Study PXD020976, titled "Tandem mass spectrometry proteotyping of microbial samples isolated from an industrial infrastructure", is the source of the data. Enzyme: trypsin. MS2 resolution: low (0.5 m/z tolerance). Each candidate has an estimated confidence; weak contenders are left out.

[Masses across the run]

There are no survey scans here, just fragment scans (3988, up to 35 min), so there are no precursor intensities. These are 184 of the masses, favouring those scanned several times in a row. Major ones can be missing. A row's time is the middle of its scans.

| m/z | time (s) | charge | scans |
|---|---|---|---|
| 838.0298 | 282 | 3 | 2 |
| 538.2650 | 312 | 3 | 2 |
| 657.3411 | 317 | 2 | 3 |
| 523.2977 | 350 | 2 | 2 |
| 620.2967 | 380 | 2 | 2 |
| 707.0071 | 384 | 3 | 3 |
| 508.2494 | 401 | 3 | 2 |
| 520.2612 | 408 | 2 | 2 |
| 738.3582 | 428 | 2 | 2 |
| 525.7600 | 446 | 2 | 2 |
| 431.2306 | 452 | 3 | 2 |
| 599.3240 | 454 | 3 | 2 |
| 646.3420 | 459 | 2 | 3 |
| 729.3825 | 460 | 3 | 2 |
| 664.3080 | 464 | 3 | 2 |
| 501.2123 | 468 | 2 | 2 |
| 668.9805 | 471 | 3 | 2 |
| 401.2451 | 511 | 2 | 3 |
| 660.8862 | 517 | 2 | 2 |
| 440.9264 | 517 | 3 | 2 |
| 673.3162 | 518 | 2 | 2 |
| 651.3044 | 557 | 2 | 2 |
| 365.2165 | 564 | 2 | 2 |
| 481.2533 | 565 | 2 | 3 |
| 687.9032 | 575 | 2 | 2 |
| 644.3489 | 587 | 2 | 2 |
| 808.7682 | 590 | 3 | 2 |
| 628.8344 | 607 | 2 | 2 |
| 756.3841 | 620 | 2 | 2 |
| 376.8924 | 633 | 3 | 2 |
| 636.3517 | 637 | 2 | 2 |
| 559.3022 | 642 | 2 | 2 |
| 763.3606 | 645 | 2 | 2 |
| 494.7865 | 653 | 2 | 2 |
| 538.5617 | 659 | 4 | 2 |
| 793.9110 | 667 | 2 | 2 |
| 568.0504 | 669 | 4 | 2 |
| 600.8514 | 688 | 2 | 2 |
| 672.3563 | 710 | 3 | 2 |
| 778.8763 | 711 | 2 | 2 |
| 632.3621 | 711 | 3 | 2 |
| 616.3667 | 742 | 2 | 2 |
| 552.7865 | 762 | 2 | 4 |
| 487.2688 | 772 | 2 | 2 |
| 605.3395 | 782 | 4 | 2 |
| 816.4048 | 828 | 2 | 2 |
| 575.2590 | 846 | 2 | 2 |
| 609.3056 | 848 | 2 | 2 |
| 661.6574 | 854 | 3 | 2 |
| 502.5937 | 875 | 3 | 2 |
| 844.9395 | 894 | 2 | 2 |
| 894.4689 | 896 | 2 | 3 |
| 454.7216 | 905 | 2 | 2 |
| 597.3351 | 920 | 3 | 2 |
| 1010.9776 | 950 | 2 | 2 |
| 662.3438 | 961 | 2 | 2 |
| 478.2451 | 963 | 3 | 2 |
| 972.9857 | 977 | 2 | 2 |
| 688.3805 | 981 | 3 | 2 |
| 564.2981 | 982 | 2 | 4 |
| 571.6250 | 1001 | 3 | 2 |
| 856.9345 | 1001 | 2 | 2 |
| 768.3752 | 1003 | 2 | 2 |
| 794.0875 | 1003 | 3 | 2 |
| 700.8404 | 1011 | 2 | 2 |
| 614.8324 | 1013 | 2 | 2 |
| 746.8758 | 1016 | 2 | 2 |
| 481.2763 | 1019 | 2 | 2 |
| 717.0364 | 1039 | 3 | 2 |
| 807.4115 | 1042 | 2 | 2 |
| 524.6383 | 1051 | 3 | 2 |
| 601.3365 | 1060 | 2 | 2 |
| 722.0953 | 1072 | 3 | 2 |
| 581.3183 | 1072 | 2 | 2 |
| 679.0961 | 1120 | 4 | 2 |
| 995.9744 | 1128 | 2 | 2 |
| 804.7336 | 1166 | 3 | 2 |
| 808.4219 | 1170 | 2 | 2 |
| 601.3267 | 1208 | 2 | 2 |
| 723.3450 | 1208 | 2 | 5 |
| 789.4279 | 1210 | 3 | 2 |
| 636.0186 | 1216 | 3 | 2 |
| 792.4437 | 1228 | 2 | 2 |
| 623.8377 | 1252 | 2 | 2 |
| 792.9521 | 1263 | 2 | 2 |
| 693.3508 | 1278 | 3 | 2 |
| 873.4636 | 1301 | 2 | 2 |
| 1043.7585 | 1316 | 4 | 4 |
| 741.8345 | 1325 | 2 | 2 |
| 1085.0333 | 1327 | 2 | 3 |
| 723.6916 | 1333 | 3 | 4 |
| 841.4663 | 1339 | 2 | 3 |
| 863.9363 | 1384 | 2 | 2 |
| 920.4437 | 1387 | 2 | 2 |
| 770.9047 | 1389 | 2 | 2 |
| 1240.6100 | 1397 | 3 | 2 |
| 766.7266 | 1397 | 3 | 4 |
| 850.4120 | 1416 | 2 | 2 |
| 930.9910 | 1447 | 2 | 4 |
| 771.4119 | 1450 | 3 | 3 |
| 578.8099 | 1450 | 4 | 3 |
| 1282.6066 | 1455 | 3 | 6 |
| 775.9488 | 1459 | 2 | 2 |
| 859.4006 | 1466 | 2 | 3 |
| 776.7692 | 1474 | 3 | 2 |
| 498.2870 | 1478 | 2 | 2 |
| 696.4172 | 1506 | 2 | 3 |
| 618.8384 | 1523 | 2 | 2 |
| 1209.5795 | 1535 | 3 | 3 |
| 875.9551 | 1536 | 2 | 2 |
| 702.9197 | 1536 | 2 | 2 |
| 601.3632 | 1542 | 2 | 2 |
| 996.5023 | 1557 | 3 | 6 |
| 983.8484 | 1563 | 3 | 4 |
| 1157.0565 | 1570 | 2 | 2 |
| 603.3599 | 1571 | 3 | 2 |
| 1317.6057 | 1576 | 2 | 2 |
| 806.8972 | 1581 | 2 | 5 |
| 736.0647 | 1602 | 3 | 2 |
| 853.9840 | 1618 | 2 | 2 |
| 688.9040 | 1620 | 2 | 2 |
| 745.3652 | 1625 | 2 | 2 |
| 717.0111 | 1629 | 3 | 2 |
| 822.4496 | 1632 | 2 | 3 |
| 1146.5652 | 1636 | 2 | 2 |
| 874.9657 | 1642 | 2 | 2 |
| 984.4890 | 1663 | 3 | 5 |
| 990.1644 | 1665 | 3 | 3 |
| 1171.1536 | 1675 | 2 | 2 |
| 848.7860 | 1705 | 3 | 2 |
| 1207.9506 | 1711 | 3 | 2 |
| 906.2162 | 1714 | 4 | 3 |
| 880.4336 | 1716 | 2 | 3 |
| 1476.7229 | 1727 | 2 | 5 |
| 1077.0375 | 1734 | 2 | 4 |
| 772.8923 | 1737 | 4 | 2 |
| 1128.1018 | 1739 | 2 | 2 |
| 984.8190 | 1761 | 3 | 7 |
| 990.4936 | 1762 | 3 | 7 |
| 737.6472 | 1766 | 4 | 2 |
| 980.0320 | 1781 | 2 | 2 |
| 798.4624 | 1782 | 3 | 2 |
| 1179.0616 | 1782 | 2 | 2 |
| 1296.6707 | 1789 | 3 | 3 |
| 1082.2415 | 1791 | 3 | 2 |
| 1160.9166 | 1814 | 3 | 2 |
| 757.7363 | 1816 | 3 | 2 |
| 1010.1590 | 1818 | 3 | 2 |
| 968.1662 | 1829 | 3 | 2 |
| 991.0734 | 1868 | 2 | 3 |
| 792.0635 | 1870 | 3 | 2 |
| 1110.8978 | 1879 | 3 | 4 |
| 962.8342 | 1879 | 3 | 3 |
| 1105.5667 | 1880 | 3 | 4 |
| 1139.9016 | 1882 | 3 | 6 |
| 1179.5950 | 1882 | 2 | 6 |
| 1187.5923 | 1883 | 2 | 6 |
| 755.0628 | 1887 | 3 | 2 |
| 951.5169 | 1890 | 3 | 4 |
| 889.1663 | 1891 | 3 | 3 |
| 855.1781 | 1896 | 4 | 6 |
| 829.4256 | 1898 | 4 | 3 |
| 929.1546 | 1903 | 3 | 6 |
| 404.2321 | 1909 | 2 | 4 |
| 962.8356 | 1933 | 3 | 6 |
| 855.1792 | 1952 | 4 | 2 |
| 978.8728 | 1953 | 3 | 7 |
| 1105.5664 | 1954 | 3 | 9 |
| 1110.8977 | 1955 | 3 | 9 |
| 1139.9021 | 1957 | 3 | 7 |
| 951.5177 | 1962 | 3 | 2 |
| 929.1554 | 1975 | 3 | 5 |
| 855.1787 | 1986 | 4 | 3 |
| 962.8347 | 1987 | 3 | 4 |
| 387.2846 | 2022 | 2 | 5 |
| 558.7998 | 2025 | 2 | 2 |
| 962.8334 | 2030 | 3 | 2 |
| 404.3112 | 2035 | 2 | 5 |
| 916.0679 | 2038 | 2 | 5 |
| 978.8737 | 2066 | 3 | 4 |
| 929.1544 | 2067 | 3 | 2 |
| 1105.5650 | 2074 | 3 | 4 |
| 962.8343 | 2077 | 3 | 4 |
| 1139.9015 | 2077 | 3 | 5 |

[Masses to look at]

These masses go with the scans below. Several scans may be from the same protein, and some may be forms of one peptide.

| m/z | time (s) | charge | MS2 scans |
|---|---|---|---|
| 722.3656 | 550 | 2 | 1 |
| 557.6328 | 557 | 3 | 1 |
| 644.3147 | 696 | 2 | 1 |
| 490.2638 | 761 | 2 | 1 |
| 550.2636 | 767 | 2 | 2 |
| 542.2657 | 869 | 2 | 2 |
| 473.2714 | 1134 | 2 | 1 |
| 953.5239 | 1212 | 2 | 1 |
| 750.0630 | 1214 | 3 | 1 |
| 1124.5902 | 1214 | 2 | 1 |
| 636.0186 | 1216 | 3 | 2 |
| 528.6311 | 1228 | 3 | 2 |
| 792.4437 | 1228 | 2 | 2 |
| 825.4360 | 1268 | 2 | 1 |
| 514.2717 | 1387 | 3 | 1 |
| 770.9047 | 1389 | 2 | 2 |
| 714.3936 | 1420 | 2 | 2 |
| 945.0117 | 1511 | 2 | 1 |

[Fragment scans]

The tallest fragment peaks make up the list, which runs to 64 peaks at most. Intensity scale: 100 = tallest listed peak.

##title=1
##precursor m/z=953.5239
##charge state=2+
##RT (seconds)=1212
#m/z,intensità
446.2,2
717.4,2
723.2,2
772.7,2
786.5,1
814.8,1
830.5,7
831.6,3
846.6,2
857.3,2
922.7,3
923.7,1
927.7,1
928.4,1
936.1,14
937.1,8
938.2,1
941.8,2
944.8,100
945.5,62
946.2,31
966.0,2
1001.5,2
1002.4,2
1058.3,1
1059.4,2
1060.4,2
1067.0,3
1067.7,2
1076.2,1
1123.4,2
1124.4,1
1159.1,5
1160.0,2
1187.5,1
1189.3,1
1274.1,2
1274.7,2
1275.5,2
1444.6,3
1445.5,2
Annotation:
- 446.2: y4
- 717.4: y7 +GTI
- 830.5: y8 +L
- 945.5: y9 +D
- 723.2: y14++
- 1059.4: b10-NH3
- 944.8: p-H2O++
- 831.6: y8 iso1
- 1060.4: b10-NH3 iso1
Top hit: QSFVGLSNKDLGTITLGR 0.90

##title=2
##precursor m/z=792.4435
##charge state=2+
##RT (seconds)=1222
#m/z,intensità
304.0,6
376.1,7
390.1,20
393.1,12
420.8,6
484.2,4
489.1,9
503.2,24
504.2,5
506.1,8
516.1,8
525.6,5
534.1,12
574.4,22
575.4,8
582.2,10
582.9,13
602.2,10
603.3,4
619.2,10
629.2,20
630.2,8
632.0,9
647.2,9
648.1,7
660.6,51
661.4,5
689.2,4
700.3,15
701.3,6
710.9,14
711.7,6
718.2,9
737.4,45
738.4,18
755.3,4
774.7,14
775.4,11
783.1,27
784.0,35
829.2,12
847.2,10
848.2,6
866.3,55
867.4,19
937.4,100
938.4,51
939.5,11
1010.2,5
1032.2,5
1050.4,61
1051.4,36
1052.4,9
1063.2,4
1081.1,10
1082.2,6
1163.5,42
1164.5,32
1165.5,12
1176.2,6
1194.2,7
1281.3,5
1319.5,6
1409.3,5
Annotation:
- 390.1: y3 +SKR
- 503.2: y4 +L
- 574.4: y5 +A
- 737.4: y6 +Y
- 866.3: y7 +E
- 937.4: y8 +A
- 1050.4: y9 +L
- 1163.5: y10 +L
- 582.2: y10++
- 632.0: y11++ +V
- 1319.5: y12 +G
- 660.6: y12++
- 710.9: y13++ +T
- 534.1: b5
- 647.2: b6 +L
- 718.2: b7 +A
- 847.2: b8 +E
- 304.0: b3-H2O
- 516.1: b5-H2O
- 629.2: b6-H2O
- 700.3: b7-H2O
- 393.1: a4
- 619.2: a6
- 783.1: p-H2O++
- 504.2: y4 iso1
- 575.4: y5 iso1
- 630.2: b6-H2O iso1
- 701.3: b7-H2O iso1
- 738.4: y6 iso1
- 867.4: y7 iso1
- 938.4: y8 iso1
- 1051.4: y9 iso1
- 1164.5: y10 iso1
Top hit: YTGVLLAEYALSKR 0.99

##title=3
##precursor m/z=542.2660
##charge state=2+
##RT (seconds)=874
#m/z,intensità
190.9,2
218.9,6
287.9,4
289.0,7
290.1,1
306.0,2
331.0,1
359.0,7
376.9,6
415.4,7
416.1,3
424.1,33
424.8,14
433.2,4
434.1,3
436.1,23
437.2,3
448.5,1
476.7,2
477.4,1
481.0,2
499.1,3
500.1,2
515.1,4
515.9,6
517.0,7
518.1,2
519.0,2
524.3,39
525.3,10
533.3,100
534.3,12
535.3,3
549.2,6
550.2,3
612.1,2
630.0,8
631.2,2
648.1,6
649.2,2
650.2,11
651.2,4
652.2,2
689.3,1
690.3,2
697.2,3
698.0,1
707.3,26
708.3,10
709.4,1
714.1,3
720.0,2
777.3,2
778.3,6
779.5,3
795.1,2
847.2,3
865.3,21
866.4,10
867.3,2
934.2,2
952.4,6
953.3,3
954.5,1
Annotation:
- 289.0: y2 +NR
- 436.1: y3 +F
- 549.2: y4 +L
- 650.2: y5 +T
- 707.3: y6 +G
- 778.3: y7 +A
- 865.3: y8 +S
- 433.2: y8++
- 952.4: y9 +S
- 218.9: b2 +MS
- 376.9: b4 +SA
- 434.1: b5 +G
- 648.1: b7 +TL
- 795.1: b8 +F
- 424.1: y8-H2O++
- 359.0: b4-H2O
- 416.1: b5-H2O
- 517.0: b6-H2O
- 777.3: b8-H2O
- 190.9: a2
- 533.3: p-H2O++
- 437.2: y3 iso1
- 518.1: b6-H2O iso1
- 649.2: b7 iso1
- 651.2: y5 iso1
- 708.3: y6 iso1
- 779.5: y7 iso1
- 866.4: y8 iso1
- 953.3: y9 iso1
Top hit: MSSAGTLFNR 0.99

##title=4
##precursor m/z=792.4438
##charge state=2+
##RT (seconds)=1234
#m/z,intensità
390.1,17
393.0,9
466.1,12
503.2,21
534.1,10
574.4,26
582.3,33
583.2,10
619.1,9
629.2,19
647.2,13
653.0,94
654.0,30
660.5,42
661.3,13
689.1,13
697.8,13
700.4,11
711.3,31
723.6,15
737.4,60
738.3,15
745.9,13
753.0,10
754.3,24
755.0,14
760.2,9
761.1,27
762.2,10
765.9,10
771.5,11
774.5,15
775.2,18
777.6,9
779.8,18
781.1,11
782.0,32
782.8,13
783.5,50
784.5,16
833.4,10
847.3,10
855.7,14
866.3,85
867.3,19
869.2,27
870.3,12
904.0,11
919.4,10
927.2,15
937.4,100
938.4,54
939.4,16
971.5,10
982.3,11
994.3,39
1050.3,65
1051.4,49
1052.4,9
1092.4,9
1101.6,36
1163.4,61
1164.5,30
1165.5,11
Same precursor as scan 2 and at about the same time. Shared peaks include that scan's y6, y7, y8, y9, y10, y10++, y12++ and y13++.
Annotation:
- 390.1: y3 +SKR
- 503.2: y4 +L
- 574.4: y5 +A
- 737.4: y6 +Y
- 866.3: y7 +E
- 937.4: y8 +A
- 1050.3: y9 +L
- 1163.4: y10 +L
- 582.3: y10++
- 660.5: y12++ +GV
- 711.3: y13++ +T
- 534.1: b5
- 647.2: b6 +L
- 847.3: b8 +AE
- 919.4: y8-H2O
- 629.2: b6-H2O
- 783.5: p-H2O++
- 738.3: y6 iso1
- 867.3: y7 iso1
- 938.4: y8 iso1
- 1051.4: y9 iso1
- 1164.5: y10 iso1
Top hit: YTGVLLAEYALSKR 0.99

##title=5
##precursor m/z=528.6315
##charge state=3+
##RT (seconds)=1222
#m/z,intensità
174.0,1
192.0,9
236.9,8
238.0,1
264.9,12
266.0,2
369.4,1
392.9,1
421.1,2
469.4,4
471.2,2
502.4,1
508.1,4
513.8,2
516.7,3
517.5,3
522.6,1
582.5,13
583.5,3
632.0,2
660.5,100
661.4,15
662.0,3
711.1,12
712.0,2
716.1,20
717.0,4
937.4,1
Same neutral mass as scan 2, at another charge and at about the same time. Shared peaks include scan 2's y8, y10++, y11++, y12++ and y13++.
Annotation:
- 937.4: y8
- 469.4: y8++
- 582.5: y10++ +LL
- 632.0: y11++ +V
- 660.5: y12++ +G
- 711.1: y13++ +T
- 264.9: b2 +YT
- 421.1: b4 +GV
- 516.7: y9-H2O++
- 236.9: a2
Top hit: YTGVLLAEYALSKR 0.90

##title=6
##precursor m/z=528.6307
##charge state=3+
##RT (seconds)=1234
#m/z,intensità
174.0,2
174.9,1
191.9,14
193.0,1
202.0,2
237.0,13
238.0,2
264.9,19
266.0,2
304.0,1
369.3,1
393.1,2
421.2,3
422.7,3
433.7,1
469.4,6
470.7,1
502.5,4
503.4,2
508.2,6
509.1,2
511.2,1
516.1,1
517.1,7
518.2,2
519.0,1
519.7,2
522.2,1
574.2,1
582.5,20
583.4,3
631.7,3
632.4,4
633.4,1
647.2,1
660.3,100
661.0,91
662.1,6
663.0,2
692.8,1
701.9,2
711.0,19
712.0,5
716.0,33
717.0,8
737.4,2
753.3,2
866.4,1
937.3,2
The same neutral mass as scan 2, at another charge and at about the same time. Shared peaks include scan 2's y8, y10++, y11++, y12++ and y13++.
Annotation:
- 937.3: y8
- 469.4: y8++
- 582.5: y10++ +LL
- 631.7: y11++ +V
- 660.3: y12++ +G
- 711.0: y13++ +T
- 264.9: b2 +YT
- 421.2: b4 +GV
- 701.9: y13-H2O++
- 237.0: a2
- 393.1: a4
Top hit: YTGVLLAEYALSKR 0.99

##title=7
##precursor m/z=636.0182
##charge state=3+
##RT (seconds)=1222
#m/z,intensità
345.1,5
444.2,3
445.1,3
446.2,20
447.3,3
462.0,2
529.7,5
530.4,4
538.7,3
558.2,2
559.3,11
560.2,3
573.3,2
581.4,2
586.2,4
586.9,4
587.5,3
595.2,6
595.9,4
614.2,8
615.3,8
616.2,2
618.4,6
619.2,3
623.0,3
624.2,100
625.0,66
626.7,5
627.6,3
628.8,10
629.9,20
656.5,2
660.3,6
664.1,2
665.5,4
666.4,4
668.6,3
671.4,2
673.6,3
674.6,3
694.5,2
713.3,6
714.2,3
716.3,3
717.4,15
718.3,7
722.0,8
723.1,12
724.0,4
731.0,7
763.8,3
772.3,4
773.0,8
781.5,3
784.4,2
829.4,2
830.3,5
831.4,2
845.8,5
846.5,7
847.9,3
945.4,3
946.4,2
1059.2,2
Same neutral mass as scan 1, in a different charge state and at about the same time. Recurring here: that scan's y4, y7, y9 and y14++.
Annotation:
- 345.1: y3 +LGR
- 446.2: y4 +T
- 559.3: y5 +I
- 660.3: y6 +T
- 717.4: y7 +G
- 945.4: y9 +DL
- 694.5: y13++
- 723.1: y14++ +G
- 538.7: b10++
- 595.2: b11++ +L
- 624.2: b12++ +G
- 731.0: b14++ +TI
- 781.5: b15++ +T
- 628.8: y12-H2O++
- 614.2: b6-H2O
- 722.0: b14-H2O++
- 447.3: y4 iso1
- 560.2: y5 iso1
- 718.3: y7 iso1
- 946.4: y9 iso1
Top hit: QSFVGLSNKDLGTITLGR 0.99

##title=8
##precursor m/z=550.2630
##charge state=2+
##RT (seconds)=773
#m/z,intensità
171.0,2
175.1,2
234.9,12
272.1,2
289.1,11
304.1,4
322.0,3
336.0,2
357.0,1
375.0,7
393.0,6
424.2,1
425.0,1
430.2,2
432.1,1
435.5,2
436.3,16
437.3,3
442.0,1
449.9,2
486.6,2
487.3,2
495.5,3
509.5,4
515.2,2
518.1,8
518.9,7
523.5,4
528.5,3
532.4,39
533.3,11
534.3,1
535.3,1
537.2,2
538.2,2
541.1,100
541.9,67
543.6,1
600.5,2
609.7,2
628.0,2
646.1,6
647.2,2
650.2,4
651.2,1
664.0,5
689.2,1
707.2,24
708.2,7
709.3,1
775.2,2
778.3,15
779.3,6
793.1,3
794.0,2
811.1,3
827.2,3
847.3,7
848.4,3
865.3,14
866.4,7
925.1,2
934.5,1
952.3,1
Against scan 3, this peptide measures about 15.99 Da heavier. Recurring here: scan 3's y2, y3, y5, y6, y7 and y8. Moved by the same mass: that scan's b2 to 234.9, b4 to 393.0, b5 to 449.9, b8 to 811.1.
Annotation:
- 289.1: y2 +NR
- 436.3: y3 +F
- 650.2: y5 +TL
- 707.2: y6 +G
- 778.3: y7 +A
- 865.3: y8 +S
- 234.9: b2 +M[+15.9949]S
- 322.0: b3 +S
- 393.0: b4 +A
- 449.9: b5 +G
- 811.1: b8 +TLF
- 847.3: y8-H2O
- 375.0: b4-H2O
- 646.1: b7-H2O
- 541.1: p-H2O++
- 437.3: y3 iso1
- 651.2: y5 iso1
- 708.2: y6 iso1
- 779.3: y7 iso1
- 848.4: y8-H2O iso1
- 866.4: y8 iso1
Top hit: M[+15.9949]SSAGTLFNR 0.99

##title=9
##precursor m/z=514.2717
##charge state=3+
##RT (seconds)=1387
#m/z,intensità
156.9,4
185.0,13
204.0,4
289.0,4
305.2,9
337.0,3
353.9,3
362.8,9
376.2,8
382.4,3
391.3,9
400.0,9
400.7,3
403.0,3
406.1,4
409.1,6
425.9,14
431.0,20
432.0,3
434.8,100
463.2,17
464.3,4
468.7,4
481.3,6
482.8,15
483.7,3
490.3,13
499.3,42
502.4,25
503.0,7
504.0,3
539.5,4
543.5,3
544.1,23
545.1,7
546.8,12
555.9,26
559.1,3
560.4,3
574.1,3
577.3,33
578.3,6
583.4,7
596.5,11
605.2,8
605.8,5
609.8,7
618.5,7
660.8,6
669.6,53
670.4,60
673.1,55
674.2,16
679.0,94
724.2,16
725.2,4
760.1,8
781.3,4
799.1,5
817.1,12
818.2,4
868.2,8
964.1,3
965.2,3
Annotation:
- 204.0: y2 +GK
- 305.2: y3 +T
- 376.2: y4 +A
- 463.2: y5 +S
- 577.3: y6 +N
- 724.2: y7 +F
- 362.8: y7++
- 781.3: y8 +G
- 391.3: y8++
- 868.2: y9 +S
- 434.8: y9++
- 499.3: y10++ +E
- 555.9: y11++ +L
- 605.2: y12++ +V
- 679.0: y13++ +F
- 185.0: b2 +AL
- 431.0: b4 +FV
- 544.1: b5 +L
- 673.1: b6 +E
- 760.1: b7 +S
- 817.1: b8 +G
- 409.1: b8++
- 482.8: b9++ +F
- 669.6: b13++
- 559.1: y6-H2O
- 490.3: y10-H2O++
- 546.8: y11-H2O++
- 400.0: b8-H2O++
- 156.9: a2
- 432.0: b4 iso1
- 464.3: y5 iso1
- 545.1: b5 iso1
- 578.3: y6 iso1
- 674.2: b6 iso1
- 725.2: y7 iso1
- 818.2: b8 iso1
Top hit: ALFVLESGFNSATGK 0.99

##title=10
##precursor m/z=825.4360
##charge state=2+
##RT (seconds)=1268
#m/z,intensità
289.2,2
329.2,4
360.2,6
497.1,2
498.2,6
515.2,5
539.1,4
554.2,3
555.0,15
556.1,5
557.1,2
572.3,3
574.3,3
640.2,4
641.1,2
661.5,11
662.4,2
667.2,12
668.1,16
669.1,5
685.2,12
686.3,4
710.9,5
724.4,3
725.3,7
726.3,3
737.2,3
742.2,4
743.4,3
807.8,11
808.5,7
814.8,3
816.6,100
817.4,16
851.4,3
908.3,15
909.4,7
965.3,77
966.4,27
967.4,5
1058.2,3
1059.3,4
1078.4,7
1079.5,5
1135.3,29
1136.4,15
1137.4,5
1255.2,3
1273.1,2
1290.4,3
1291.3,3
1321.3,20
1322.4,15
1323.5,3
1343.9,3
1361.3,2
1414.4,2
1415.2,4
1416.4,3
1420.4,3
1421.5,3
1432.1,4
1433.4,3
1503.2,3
Annotation:
- 289.2: y3 +AAK
- 360.2: y4 +A
- 574.3: y6 +TI
- 737.2: y7 +Y
- 851.4: y8 +N
- 908.3: y9 +G
- 965.3: y10 +G
- 1078.4: y11 +I
- 1135.3: y12 +G
- 1321.3: y13 +W
- 661.5: y13++
- 710.9: y14++ +V
- 515.2: b4
- 685.2: b6 +GI
- 742.2: b7 +G
- 1290.4: b12
- 1361.3: b13 +A
- 497.1: b4-H2O
- 498.2: b4-NH3
- 554.2: b5-H2O
- 555.0: b5-NH3
- 667.2: b6-H2O
- 668.1: b6-NH3
- 724.4: b7-H2O
- 725.3: b7-NH3
- 1059.3: b10-NH3
- 1414.4: b14-H2O
- 816.6: p-H2O++
- 669.1: b6-NH3 iso1
- 686.3: b6 iso1
- 726.3: b7-NH3 iso1
- 909.4: y9 iso1
- 966.4: y10 iso1
- 1079.5: y11 iso1
- 1136.4: y12 iso1
- 1322.4: y13 iso1
Top hit: QTVWGIGGNYTIAAAK 0.99

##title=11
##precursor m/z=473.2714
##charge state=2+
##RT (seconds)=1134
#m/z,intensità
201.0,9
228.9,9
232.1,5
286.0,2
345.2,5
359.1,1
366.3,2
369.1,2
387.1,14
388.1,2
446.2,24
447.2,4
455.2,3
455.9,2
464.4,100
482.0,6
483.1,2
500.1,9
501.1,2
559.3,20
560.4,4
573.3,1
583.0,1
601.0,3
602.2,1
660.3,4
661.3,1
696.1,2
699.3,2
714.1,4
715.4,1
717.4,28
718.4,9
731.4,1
Compared with scan 7, the neutral mass is about 960.50 Da lighter. Shared peaks include that scan's y3, y4, y5, y6 and y7.
Annotation:
- 232.1: y2 +GR
- 345.2: y3 +L
- 446.2: y4 +T
- 559.3: y5 +I
- 660.3: y6 +T
- 717.4: y7 +G
- 228.9: b2 +DL
- 387.1: b4 +GT
- 500.1: b5 +I
- 369.1: b4-H2O
- 201.0: a2
- 464.4: p-H2O++
- 388.1: b4 iso1
- 447.2: y4 iso1
- 501.1: b5 iso1
- 560.4: y5 iso1
- 661.3: y6 iso1
- 718.4: y7 iso1
Top hit: DLGTITLGR 0.99

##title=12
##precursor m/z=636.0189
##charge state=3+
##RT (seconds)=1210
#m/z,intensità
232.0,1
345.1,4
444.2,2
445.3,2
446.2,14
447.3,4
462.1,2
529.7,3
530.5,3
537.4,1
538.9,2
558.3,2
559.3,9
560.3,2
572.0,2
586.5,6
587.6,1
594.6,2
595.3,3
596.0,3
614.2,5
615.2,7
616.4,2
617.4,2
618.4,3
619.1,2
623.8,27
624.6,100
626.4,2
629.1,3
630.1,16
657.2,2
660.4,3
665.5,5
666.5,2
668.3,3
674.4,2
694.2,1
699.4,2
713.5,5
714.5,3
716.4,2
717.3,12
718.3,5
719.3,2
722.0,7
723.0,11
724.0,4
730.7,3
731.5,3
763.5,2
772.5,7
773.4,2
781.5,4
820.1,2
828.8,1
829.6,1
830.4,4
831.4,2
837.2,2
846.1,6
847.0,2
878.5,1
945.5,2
Same neutral mass as scan 1, in a different charge state and at about the same time. Recurring here: scan 1's y4, y7, y8 and y14++.
Annotation:
- 446.2: y4
- 559.3: y5 +I
- 660.4: y6 +T
- 717.3: y7 +G
- 830.4: y8 +L
- 723.0: y14++
- 846.1: y16++ +FV
- 595.3: b11++
- 623.8: b12++ +G
- 674.4: b13++ +T
- 781.5: b15++ +IT
- 614.2: b6-H2O
- 529.7: b10-H2O++
- 630.1: p-H2O+++
- 447.3: y4 iso1
- 560.3: y5 iso1
- 718.3: y7 iso1
- 831.4: y8 iso1
Top hit: QSFVGLSNKDLGTITLGR 0.99

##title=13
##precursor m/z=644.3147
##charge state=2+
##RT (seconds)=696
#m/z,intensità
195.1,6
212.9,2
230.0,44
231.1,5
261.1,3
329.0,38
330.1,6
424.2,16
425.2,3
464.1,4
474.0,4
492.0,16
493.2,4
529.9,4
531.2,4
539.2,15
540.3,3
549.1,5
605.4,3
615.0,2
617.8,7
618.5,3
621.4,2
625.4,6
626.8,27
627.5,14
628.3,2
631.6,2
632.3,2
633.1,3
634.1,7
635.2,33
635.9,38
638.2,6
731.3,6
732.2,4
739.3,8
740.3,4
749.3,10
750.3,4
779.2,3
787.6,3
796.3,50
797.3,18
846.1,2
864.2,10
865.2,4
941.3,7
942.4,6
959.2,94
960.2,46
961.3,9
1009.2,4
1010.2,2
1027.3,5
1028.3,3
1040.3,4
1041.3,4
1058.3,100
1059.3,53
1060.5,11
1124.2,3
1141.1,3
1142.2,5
Annotation:
- 261.1: y2 +NK
- 424.2: y3 +Y
- 539.2: y4 +D
- 638.2: y5 +V
- 739.3: y6 +T
- 796.3: y7 +G
- 959.2: y8 +Y
- 1058.3: y9 +V
- 230.0: b2 +TQ
- 329.0: b3 +V
- 492.0: b4 +Y
- 549.1: b5 +G
- 749.3: b7 +TV
- 864.2: b8 +D
- 1027.3: b9 +Y
- 779.2: y7-NH3
- 941.3: y8-H2O
- 1041.3: y9-NH3
- 212.9: b2-NH3
- 474.0: b4-H2O
- 531.2: b5-H2O
- 632.3: b6-H2O
- 633.1: b6-NH3
- 731.3: b7-H2O
- 464.1: a4
- 635.2: p-H2O++
- 425.2: y3 iso1
- 540.3: y4 iso1
- 740.3: y6 iso1
- 750.3: b7 iso1
- 797.3: y7 iso1
- 865.2: b8 iso1
- 960.2: y8 iso1
- 1028.3: b9 iso1
- 1059.3: y9 iso1
Top hit: TQVYGTVDYNK 0.99

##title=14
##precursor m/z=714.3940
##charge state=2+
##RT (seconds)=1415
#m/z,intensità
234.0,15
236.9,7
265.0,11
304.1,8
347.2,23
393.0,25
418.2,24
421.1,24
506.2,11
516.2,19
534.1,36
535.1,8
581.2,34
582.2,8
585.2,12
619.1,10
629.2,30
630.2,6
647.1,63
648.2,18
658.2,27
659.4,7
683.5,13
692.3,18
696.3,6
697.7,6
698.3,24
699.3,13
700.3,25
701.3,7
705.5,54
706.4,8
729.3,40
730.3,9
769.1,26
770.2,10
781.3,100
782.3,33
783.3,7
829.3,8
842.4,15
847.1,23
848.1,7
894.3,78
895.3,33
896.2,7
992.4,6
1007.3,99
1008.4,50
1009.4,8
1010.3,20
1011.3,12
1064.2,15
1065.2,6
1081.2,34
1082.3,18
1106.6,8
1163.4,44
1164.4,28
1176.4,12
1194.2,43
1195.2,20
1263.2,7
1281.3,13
Compared with scan 6, this peptide measures about 156.10 Da lighter. Recurring here: scan 6's b2 and b4. Moved by the same mass: that scan's y8 to 781.3 (y7 here).
Annotation:
- 234.0: y2 +SK
- 347.2: y3 +L
- 418.2: y4 +A
- 581.2: y5 +Y
- 781.3: y7 +AE
- 894.3: y8 +L
- 1007.3: y9 +L
- 1106.6: y10 +V
- 1163.4: y11 +G
- 265.0: b2 +YT
- 421.1: b4 +GV
- 534.1: b5 +L
- 647.1: b6 +L
- 847.1: b8 +AE
- 1010.3: b9 +Y
- 1081.2: b10 +A
- 1194.2: b11 +L
- 692.3: y6-H2O
- 304.1: b3-H2O
- 516.2: b5-H2O
- 629.2: b6-H2O
- 700.3: b7-H2O
- 829.3: b8-H2O
- 992.4: b9-H2O
- 1176.4: b11-H2O
- 236.9: a2
- 393.0: a4
- 506.2: a5
- 705.5: p-H2O++
- 535.1: b5 iso1
- 582.2: y5 iso1
- 630.2: b6-H2O iso1
- 648.2: b6 iso1
- 701.3: b7-H2O iso1
- 782.3: y7 iso1
- 848.1: b8 iso1
- 895.3: y8 iso1
- 1008.4: y9 iso1
- 1011.3: b9 iso1
- 1082.3: b10 iso1
- 1164.4: y11 iso1
- 1195.2: b11 iso1
Top hit: YTGVLLAEYALSK 0.99

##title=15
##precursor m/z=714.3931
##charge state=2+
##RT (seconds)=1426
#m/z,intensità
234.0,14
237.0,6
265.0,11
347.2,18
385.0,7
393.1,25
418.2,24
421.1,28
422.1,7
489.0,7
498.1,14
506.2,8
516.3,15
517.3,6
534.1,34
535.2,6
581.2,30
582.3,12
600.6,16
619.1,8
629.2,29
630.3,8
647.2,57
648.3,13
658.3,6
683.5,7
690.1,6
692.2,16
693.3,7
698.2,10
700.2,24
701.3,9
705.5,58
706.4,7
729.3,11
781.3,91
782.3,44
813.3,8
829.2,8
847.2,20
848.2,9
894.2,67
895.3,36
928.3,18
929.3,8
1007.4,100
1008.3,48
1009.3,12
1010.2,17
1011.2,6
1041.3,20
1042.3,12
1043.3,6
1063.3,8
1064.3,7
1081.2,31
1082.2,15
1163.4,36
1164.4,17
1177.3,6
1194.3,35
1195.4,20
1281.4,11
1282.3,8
The same precursor as scan 14 and at about the same time. Shared peaks include that scan's b11, y2, y4, y5, y7, y8, y9 and y11.
Annotation:
- 234.0: y2 +SK
- 418.2: y4 +AL
- 581.2: y5 +Y
- 781.3: y7 +AE
- 894.2: y8 +L
- 1007.4: y9 +L
- 1163.4: y11 +GV
- 265.0: b2 +YT
- 421.1: b4 +GV
- 534.1: b5 +L
- 647.2: b6 +L
- 847.2: b8 +AE
- 1010.2: b9 +Y
- 1081.2: b10 +A
- 1194.3: b11 +L
- 1281.4: b12 +S
- 692.2: y6-H2O
- 516.3: b5-H2O
- 629.2: b6-H2O
- 700.2: b7-H2O
- 829.2: b8-H2O
- 1063.3: b10-H2O
- 237.0: a2
- 393.1: a4
- 506.2: a5
- 619.1: a6
- 690.1: a7
- 705.5: p-H2O++
- 422.1: b4 iso1
- 517.3: b5-H2O iso1
- 535.2: b5 iso1
- 582.3: y5 iso1
- 630.3: b6-H2O iso1
- 648.3: b6 iso1
- 701.3: b7-H2O iso1
- 782.3: y7 iso1
- 848.2: b8 iso1
- 895.3: y8 iso1
- 1008.3: y9 iso1
- 1011.2: b9 iso1
- 1082.2: b10 iso1
- 1164.4: y11 iso1
- 1195.4: b11 iso1
- 1282.3: b12 iso1
Top hit: YTGVLLAEYALSK 0.99

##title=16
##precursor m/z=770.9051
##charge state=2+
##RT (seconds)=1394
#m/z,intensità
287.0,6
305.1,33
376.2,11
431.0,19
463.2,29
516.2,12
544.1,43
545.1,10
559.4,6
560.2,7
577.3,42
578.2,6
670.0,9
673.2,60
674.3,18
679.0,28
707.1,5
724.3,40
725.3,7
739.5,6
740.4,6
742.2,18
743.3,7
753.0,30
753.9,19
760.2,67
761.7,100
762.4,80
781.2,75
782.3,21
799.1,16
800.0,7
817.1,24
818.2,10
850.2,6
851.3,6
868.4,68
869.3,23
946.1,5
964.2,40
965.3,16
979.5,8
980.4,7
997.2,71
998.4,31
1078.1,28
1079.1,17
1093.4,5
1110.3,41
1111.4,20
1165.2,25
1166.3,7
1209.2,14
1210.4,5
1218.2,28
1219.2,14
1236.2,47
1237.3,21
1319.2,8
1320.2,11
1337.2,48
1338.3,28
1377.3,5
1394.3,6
Same neutral mass as scan 9, at another charge and at about the same time. The peaks in common include that scan's y3, y4, y5, y6, y7, y8, y9 and y13++.
Annotation:
- 305.1: y3 +TGK
- 376.2: y4 +A
- 463.2: y5 +S
- 577.3: y6 +N
- 724.3: y7 +F
- 781.2: y8 +G
- 868.4: y9 +S
- 997.2: y10 +E
- 1110.3: y11 +L
- 1209.2: y12 +V
- 679.0: y13++ +F
- 431.0: b4
- 544.1: b5 +L
- 673.2: b6 +E
- 760.2: b7 +S
- 817.1: b8 +G
- 964.2: b9 +F
- 1078.1: b10 +N
- 1165.2: b11 +S
- 1236.2: b12 +A
- 1337.2: b13 +T
- 1394.3: b14 +G
- 287.0: y3-H2O
- 560.2: y6-NH3
- 707.1: y7-NH3
- 850.2: y9-H2O
- 1093.4: y11-NH3
- 742.2: b7-H2O
- 799.1: b8-H2O
- 1377.3: b14-NH3
- 516.2: a5
- 761.7: p-H2O++
- 545.1: b5 iso1
- 578.2: y6 iso1
- 674.3: b6 iso1
- 725.3: y7 iso1
- 743.3: b7-H2O iso1
- 782.3: y8 iso1
- 800.0: b8-H2O iso1
- 818.2: b8 iso1
- 869.3: y9 iso1
- 965.3: b9 iso1
- 1079.1: b10 iso1
- 1111.4: y11 iso1
- 1166.3: b11 iso1
- 1210.4: y12 iso1
- 1237.3: b12 iso1
- 1338.3: b13 iso1
Top hit: ALFVLESGFNSATGK 0.99

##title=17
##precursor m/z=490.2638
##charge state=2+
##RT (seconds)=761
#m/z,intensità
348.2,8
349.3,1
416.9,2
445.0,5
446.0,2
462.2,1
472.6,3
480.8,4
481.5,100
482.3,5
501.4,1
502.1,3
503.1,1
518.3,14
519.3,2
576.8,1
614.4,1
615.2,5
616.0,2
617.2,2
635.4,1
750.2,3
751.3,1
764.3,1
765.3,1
Annotation:
- 348.2: y3 +SNK
- 518.3: y5 +GL
- 445.0: b4-NH3
- 502.1: b5-NH3
- 615.2: b6-NH3
- 481.5: p-H2O++
- 446.0: b4-NH3 iso1
- 503.1: b5-NH3 iso1
- 616.0: b6-NH3 iso1
Top hit: QSFVGLSNK 0.99

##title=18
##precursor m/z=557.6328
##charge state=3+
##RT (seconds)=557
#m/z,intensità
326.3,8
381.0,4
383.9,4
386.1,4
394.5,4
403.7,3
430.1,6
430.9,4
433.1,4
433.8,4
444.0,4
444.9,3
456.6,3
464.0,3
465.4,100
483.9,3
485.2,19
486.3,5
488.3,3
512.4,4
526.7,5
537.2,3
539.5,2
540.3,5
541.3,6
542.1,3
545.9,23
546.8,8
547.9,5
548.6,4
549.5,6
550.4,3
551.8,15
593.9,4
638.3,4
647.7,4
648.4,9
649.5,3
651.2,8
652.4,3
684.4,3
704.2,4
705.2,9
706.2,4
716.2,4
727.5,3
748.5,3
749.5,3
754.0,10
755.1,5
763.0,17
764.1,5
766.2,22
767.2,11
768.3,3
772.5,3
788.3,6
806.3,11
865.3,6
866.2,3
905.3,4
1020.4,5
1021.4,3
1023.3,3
Annotation:
- 651.2: y5
- 326.3: y5++
- 766.2: y6 +D
- 865.3: y7 +V
- 433.1: y7++
- 386.1: b3 +RTQ
- 485.2: b4 +V
- 648.4: b5 +Y
- 705.2: b6 +G
- 806.3: b7 +T
- 403.7: b7++
- 905.3: b8 +V
- 1020.4: b9 +D
- 763.0: b13++
- 754.0: b13-H2O++
- 551.8: p-H2O+++
- 486.3: b4 iso1
- 649.5: b5 iso1
- 706.2: b6 iso1
- 767.2: y6 iso1
- 866.2: y7 iso1
- 1021.4: b9 iso1
Top hit: RTQVYGTVDYNKVK 0.99

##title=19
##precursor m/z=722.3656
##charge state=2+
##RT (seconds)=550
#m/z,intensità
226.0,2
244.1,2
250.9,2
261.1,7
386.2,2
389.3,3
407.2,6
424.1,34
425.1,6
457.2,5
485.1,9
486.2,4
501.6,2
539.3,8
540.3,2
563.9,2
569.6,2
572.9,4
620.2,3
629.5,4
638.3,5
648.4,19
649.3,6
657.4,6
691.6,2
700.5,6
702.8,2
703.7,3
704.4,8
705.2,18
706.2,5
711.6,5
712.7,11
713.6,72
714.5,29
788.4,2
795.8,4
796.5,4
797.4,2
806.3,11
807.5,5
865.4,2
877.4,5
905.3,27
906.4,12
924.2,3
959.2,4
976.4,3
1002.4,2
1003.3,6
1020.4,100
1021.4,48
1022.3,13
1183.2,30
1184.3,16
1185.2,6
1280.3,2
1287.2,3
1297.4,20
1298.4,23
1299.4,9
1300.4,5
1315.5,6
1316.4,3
Compared with scan 13, this peptide measures about 156.10 Da heavier. Recurring here: scan 13's y2, y3, y4, y5, y7 and y8. Moved by the same mass: scan 13's b2 to 386.2 (b3 here), b3 to 485.1 (b4 here), b4 to 648.4 (b5 here), b5 to 705.2 (b6 here), b7 to 905.3 (b8 here).
Annotation:
- 261.1: y2 +NK
- 424.1: y3 +Y
- 539.3: y4 +D
- 638.3: y5 +V
- 796.5: y7 +GT
- 959.2: y8 +Y
- 386.2: b3 +RTQ
- 485.1: b4 +V
- 648.4: b5 +Y
- 705.2: b6 +G
- 806.3: b7 +T
- 905.3: b8 +V
- 1020.4: b9 +D
- 1183.2: b10 +Y
- 1297.4: b11 +N
- 244.1: y2-NH3
- 407.2: y3-NH3
- 788.4: b7-H2O
- 1002.4: b9-H2O
- 1003.3: b9-NH3
- 457.2: a4
- 877.4: a8
- 713.6: p-H2O++
- 425.1: y3 iso1
- 540.3: y4 iso1
- 649.3: b5 iso1
- 706.2: b6 iso1
- 797.4: y7 iso1
- 807.5: b7 iso1
- 906.4: b8 iso1
- 1021.4: b9 iso1
- 1184.3: b10 iso1
Top hit: RTQVYGTVDYNK 0.99

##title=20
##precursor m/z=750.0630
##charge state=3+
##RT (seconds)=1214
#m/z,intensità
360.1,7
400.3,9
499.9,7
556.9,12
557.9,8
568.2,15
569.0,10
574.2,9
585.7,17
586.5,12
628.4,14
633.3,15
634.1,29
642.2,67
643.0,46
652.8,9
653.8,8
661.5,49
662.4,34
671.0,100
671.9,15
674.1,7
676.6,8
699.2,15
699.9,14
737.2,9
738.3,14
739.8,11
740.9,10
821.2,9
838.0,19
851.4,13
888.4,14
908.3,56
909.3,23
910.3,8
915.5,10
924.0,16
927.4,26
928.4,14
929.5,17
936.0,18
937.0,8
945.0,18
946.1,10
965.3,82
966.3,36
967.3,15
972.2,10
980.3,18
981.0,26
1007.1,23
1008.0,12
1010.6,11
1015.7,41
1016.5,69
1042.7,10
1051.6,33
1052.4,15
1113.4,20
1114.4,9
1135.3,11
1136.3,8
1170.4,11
Compared with scan 10, the neutral mass is about 598.31 Da heavier. Recurring here: scan 10's y4, y6, y7, y8, y9, y10, y12 and y13++. Moved by the same mass: that scan's b4 to 1113.4 (b10 here).
Annotation:
- 360.1: y4
- 574.2: y6 +TI
- 737.2: y7 +Y
- 851.4: y8 +N
- 908.3: y9 +G
- 965.3: y10 +G
- 1135.3: y12 +GI
- 568.2: y12++
- 661.5: y13++ +W
- 1010.6: y20++
- 674.1: y20+++
- 927.4: b9
- 1113.4: b10 +W
- 1170.4: b11 +G
- 585.7: b11++
- 642.2: b12++ +I
- 671.0: b13++ +G
- 838.0: b16++ +GNY
- 888.4: b17++ +T
- 945.0: b18++ +I
- 980.3: b19++ +A
- 1016.5: b20++ +A
- 1051.6: b21++ +A
- 633.3: b12-H2O++
- 936.0: b18-H2O++
- 699.2: b14++ or a7
- 928.4: b9 iso1
- 966.3: y10 iso1
- 1114.4: b10 iso1
- 1136.3: y12 iso1
Top hit: DIAGNKQTVWGIGGNYTIAAAK 0.99

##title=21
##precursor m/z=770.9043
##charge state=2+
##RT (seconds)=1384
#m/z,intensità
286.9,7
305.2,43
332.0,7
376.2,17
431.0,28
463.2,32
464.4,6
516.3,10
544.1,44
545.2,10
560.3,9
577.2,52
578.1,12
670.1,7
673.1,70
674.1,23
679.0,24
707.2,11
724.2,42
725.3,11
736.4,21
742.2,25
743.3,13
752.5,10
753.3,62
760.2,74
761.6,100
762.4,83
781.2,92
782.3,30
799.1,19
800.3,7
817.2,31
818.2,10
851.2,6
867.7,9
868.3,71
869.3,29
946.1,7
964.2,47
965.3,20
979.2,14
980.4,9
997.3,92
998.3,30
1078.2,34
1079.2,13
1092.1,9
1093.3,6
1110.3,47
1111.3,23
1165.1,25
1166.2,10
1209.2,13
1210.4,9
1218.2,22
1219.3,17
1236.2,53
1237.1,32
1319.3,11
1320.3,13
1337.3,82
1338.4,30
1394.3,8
The same neutral mass as scan 9, in a different charge state and at about the same time. The peaks in common include scan 9's y3, y4, y5, y6, y7, y8, y9 and y13++.
Annotation:
- 305.2: y3 +TGK
- 376.2: y4 +A
- 463.2: y5 +S
- 577.2: y6 +N
- 724.2: y7 +F
- 781.2: y8 +G
- 868.3: y9 +S
- 997.3: y10 +E
- 1110.3: y11 +L
- 1209.2: y12 +V
- 679.0: y13++ +F
- 332.0: b3 +ALF
- 431.0: b4 +V
- 544.1: b5 +L
- 673.1: b6 +E
- 760.2: b7 +S
- 817.2: b8 +G
- 964.2: b9 +F
- 1078.2: b10 +N
- 1165.1: b11 +S
- 1236.2: b12 +A
- 1337.3: b13 +T
- 1394.3: b14 +G
- 286.9: y3-H2O
- 851.2: y9-NH3
- 979.2: y10-H2O
- 742.2: b7-H2O
- 799.1: b8-H2O
- 946.1: b9-H2O
- 1319.3: b13-H2O
- 1320.3: b13-NH3
- 761.6: p-H2O++
- 545.2: b5 iso1
- 578.1: y6 iso1
- 674.1: b6 iso1
- 725.3: y7 iso1
- 743.3: b7-H2O iso1
- 782.3: y8 iso1
- 800.3: b8-H2O iso1
- 818.2: b8 iso1
- 869.3: y9 iso1
- 965.3: b9 iso1
- 998.3: y10 iso1
- 1079.2: b10 iso1
- 1111.3: y11 iso1
- 1166.2: b11 iso1
- 1210.4: y12 iso1
- 1237.1: b12 iso1
- 1338.4: b13 iso1
Top hit: ALFVLESGFNSATGK 0.99

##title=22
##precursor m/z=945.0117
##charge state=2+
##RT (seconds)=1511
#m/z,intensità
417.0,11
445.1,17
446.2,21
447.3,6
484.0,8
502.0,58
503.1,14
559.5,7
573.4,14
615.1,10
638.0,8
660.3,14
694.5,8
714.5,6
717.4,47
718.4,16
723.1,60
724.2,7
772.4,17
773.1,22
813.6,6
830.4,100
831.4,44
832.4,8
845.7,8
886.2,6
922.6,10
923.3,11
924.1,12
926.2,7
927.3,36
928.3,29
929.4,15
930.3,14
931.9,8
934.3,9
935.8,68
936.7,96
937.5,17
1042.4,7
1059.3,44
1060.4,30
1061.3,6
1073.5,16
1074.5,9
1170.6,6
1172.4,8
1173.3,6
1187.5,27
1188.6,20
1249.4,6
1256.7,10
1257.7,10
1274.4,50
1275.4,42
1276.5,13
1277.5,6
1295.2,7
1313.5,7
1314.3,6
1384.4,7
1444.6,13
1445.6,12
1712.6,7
Compared with scan 7, the neutral mass is about 17.02 Da lighter. Shared peaks include that scan's y4, y6, y7, y13++ and y14++.
Annotation:
- 446.2: y4
- 660.3: y6 +TI
- 717.4: y7 +G
- 830.4: y8 +L
- 1073.5: y10 +KD
- 1187.5: y11 +N
- 1274.4: y12 +S
- 638.0: y12++
- 694.5: y13++ +L
- 1444.6: y14 +G
- 723.1: y14++
- 772.4: y15++ +V
- 845.7: y16++ +F
- 445.1: b4
- 502.0: b5 +G
- 615.1: b6 +L
- 1059.3: b10
- 1172.4: b11 +L
- 813.6: y8-NH3
- 1170.6: y11-NH3
- 1256.7: y12-H2O
- 1257.7: y12-NH3
- 484.0: b5-H2O
- 926.2: b9-H2O
- 927.3: b9-NH3
- 1042.4: b10-NH3
- 1313.5: b13-NH3
- 417.0: a4
- 935.8: p-H2O++
- 447.3: y4 iso1
- 503.1: b5 iso1
- 718.4: y7 iso1
- 831.4: y8 iso1
- 1060.4: b10 iso1
- 1074.5: y10 iso1
- 1173.3: b11 iso1
- 1188.6: y11 iso1
- 1275.4: y12 iso1
- 1314.3: b13-NH3 iso1
- 1445.6: y14 iso1
Top hit: [-17.0265]-QSFVGLSNKDLGTITLGR 0.99

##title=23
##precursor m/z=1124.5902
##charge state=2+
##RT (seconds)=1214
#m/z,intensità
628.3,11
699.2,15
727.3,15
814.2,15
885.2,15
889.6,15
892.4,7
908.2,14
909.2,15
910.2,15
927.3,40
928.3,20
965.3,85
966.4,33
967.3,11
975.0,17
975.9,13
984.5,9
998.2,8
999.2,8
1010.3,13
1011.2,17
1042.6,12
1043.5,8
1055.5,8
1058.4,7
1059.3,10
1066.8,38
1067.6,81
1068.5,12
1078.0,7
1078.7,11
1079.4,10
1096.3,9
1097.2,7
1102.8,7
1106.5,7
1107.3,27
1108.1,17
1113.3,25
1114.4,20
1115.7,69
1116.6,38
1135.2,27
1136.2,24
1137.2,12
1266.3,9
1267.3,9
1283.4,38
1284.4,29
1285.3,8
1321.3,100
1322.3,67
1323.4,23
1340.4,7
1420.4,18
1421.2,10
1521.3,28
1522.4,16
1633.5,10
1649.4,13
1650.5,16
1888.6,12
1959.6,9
The same neutral mass as scan 20, in a different charge state and at about the same time. The peaks in common include scan 20's b9, b10, y9, y10, y12 and y20++.
Annotation:
- 908.2: y9
- 965.3: y10 +G
- 1135.2: y12 +GI
- 1321.3: y13 +W
- 1420.4: y14 +V
- 1521.3: y15 +T
- 1649.4: y16 +Q
- 975.0: y19++ +GNK
- 1010.3: y20++ +A
- 1066.8: y21++ +I
- 927.3: b9
- 1113.3: b10 +W
- 1283.4: b12 +GI
- 1340.4: b13 +G
- 1888.6: b18
- 1959.6: b19 +A
- 909.2: b9-H2O
- 1096.3: b10-NH3
- 1266.3: b12-NH3
- 699.2: a7 or b14++
- 1115.7: p-H2O++
- 928.3: b9 iso1
- 966.4: y10 iso1
- 1097.2: b10-NH3 iso1
- 1114.4: b10 iso1
- 1136.2: y12 iso1
- 1267.3: b12-NH3 iso1
- 1284.4: b12 iso1
- 1322.3: y13 iso1
- 1421.2: y14 iso1
- 1522.4: y15 iso1
- 1650.5: y16 iso1
Top hit: DIAGNKQTVWGIGGNYTIAAAK 0.99

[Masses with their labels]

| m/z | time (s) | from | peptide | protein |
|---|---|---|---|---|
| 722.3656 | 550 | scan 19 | RTQVYGTVDYNK | Porin (A0A7X2HQK6) |
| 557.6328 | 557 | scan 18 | RTQVYGTVDYNKVK | Porin (A0A7X2HQK6) |
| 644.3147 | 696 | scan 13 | TQVYGTVDYNK | Porin (A0A7X2HQK6) |
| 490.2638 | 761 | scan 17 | QSFVGLSNK | Porin (A0A7X2HQK6) |
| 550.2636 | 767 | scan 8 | M[+15.9949]SSAGTLFNR | Porin (A0A7X2HQK6) |
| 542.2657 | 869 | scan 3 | MSSAGTLFNR | Porin (A0A7X2HQK6) |
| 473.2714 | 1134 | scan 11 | DLGTITLGR | Porin (A0A7X2HQK6) |
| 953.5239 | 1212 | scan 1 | QSFVGLSNKDLGTITLGR | Porin (A0A7X2HQK6) |
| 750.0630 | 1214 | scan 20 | DIAGNKQTVWGIGGNYTIAAAK | Porin (A0A7X2HQK6) |
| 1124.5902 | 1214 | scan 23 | DIAGNKQTVWGIGGNYTIAAAK | Porin (A0A7X2HQK6) |
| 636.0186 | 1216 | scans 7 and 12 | QSFVGLSNKDLGTITLGR | Porin (A0A7X2HQK6) |
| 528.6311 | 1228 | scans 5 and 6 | YTGVLLAEYALSKR | Porin (A0A7X2HQK6) |
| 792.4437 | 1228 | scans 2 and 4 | YTGVLLAEYALSKR | Porin (A0A7X2HQK6) |
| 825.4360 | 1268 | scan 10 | QTVWGIGGNYTIAAAK | Porin (A0A7X2HQK6) |
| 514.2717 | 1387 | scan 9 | ALFVLESGFNSATGK | Porin (A0A7X2HQK6) |
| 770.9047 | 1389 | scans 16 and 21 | ALFVLESGFNSATGK | Porin (A0A7X2HQK6) |
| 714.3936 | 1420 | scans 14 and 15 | YTGVLLAEYALSK | Porin (A0A7X2HQK6) |
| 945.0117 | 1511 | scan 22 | [-17.0265]-QSFVGLSNKDLGTITLGR | Porin (A0A7X2HQK6) |

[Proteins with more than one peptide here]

- Scans 1, 2, 3, 4, 5, 6, 7, 8, 9, 10, 11, 12, 13, 14, 15, 16, 17, 18, 19, 20, 21, 22 and 23: 12 peptides of Porin (GJQ57_19625, A0A7X2HQK6, Ralstonia pickettii). These scans cover residues 74-116, 207-228 and 318-344 of its 376 residues.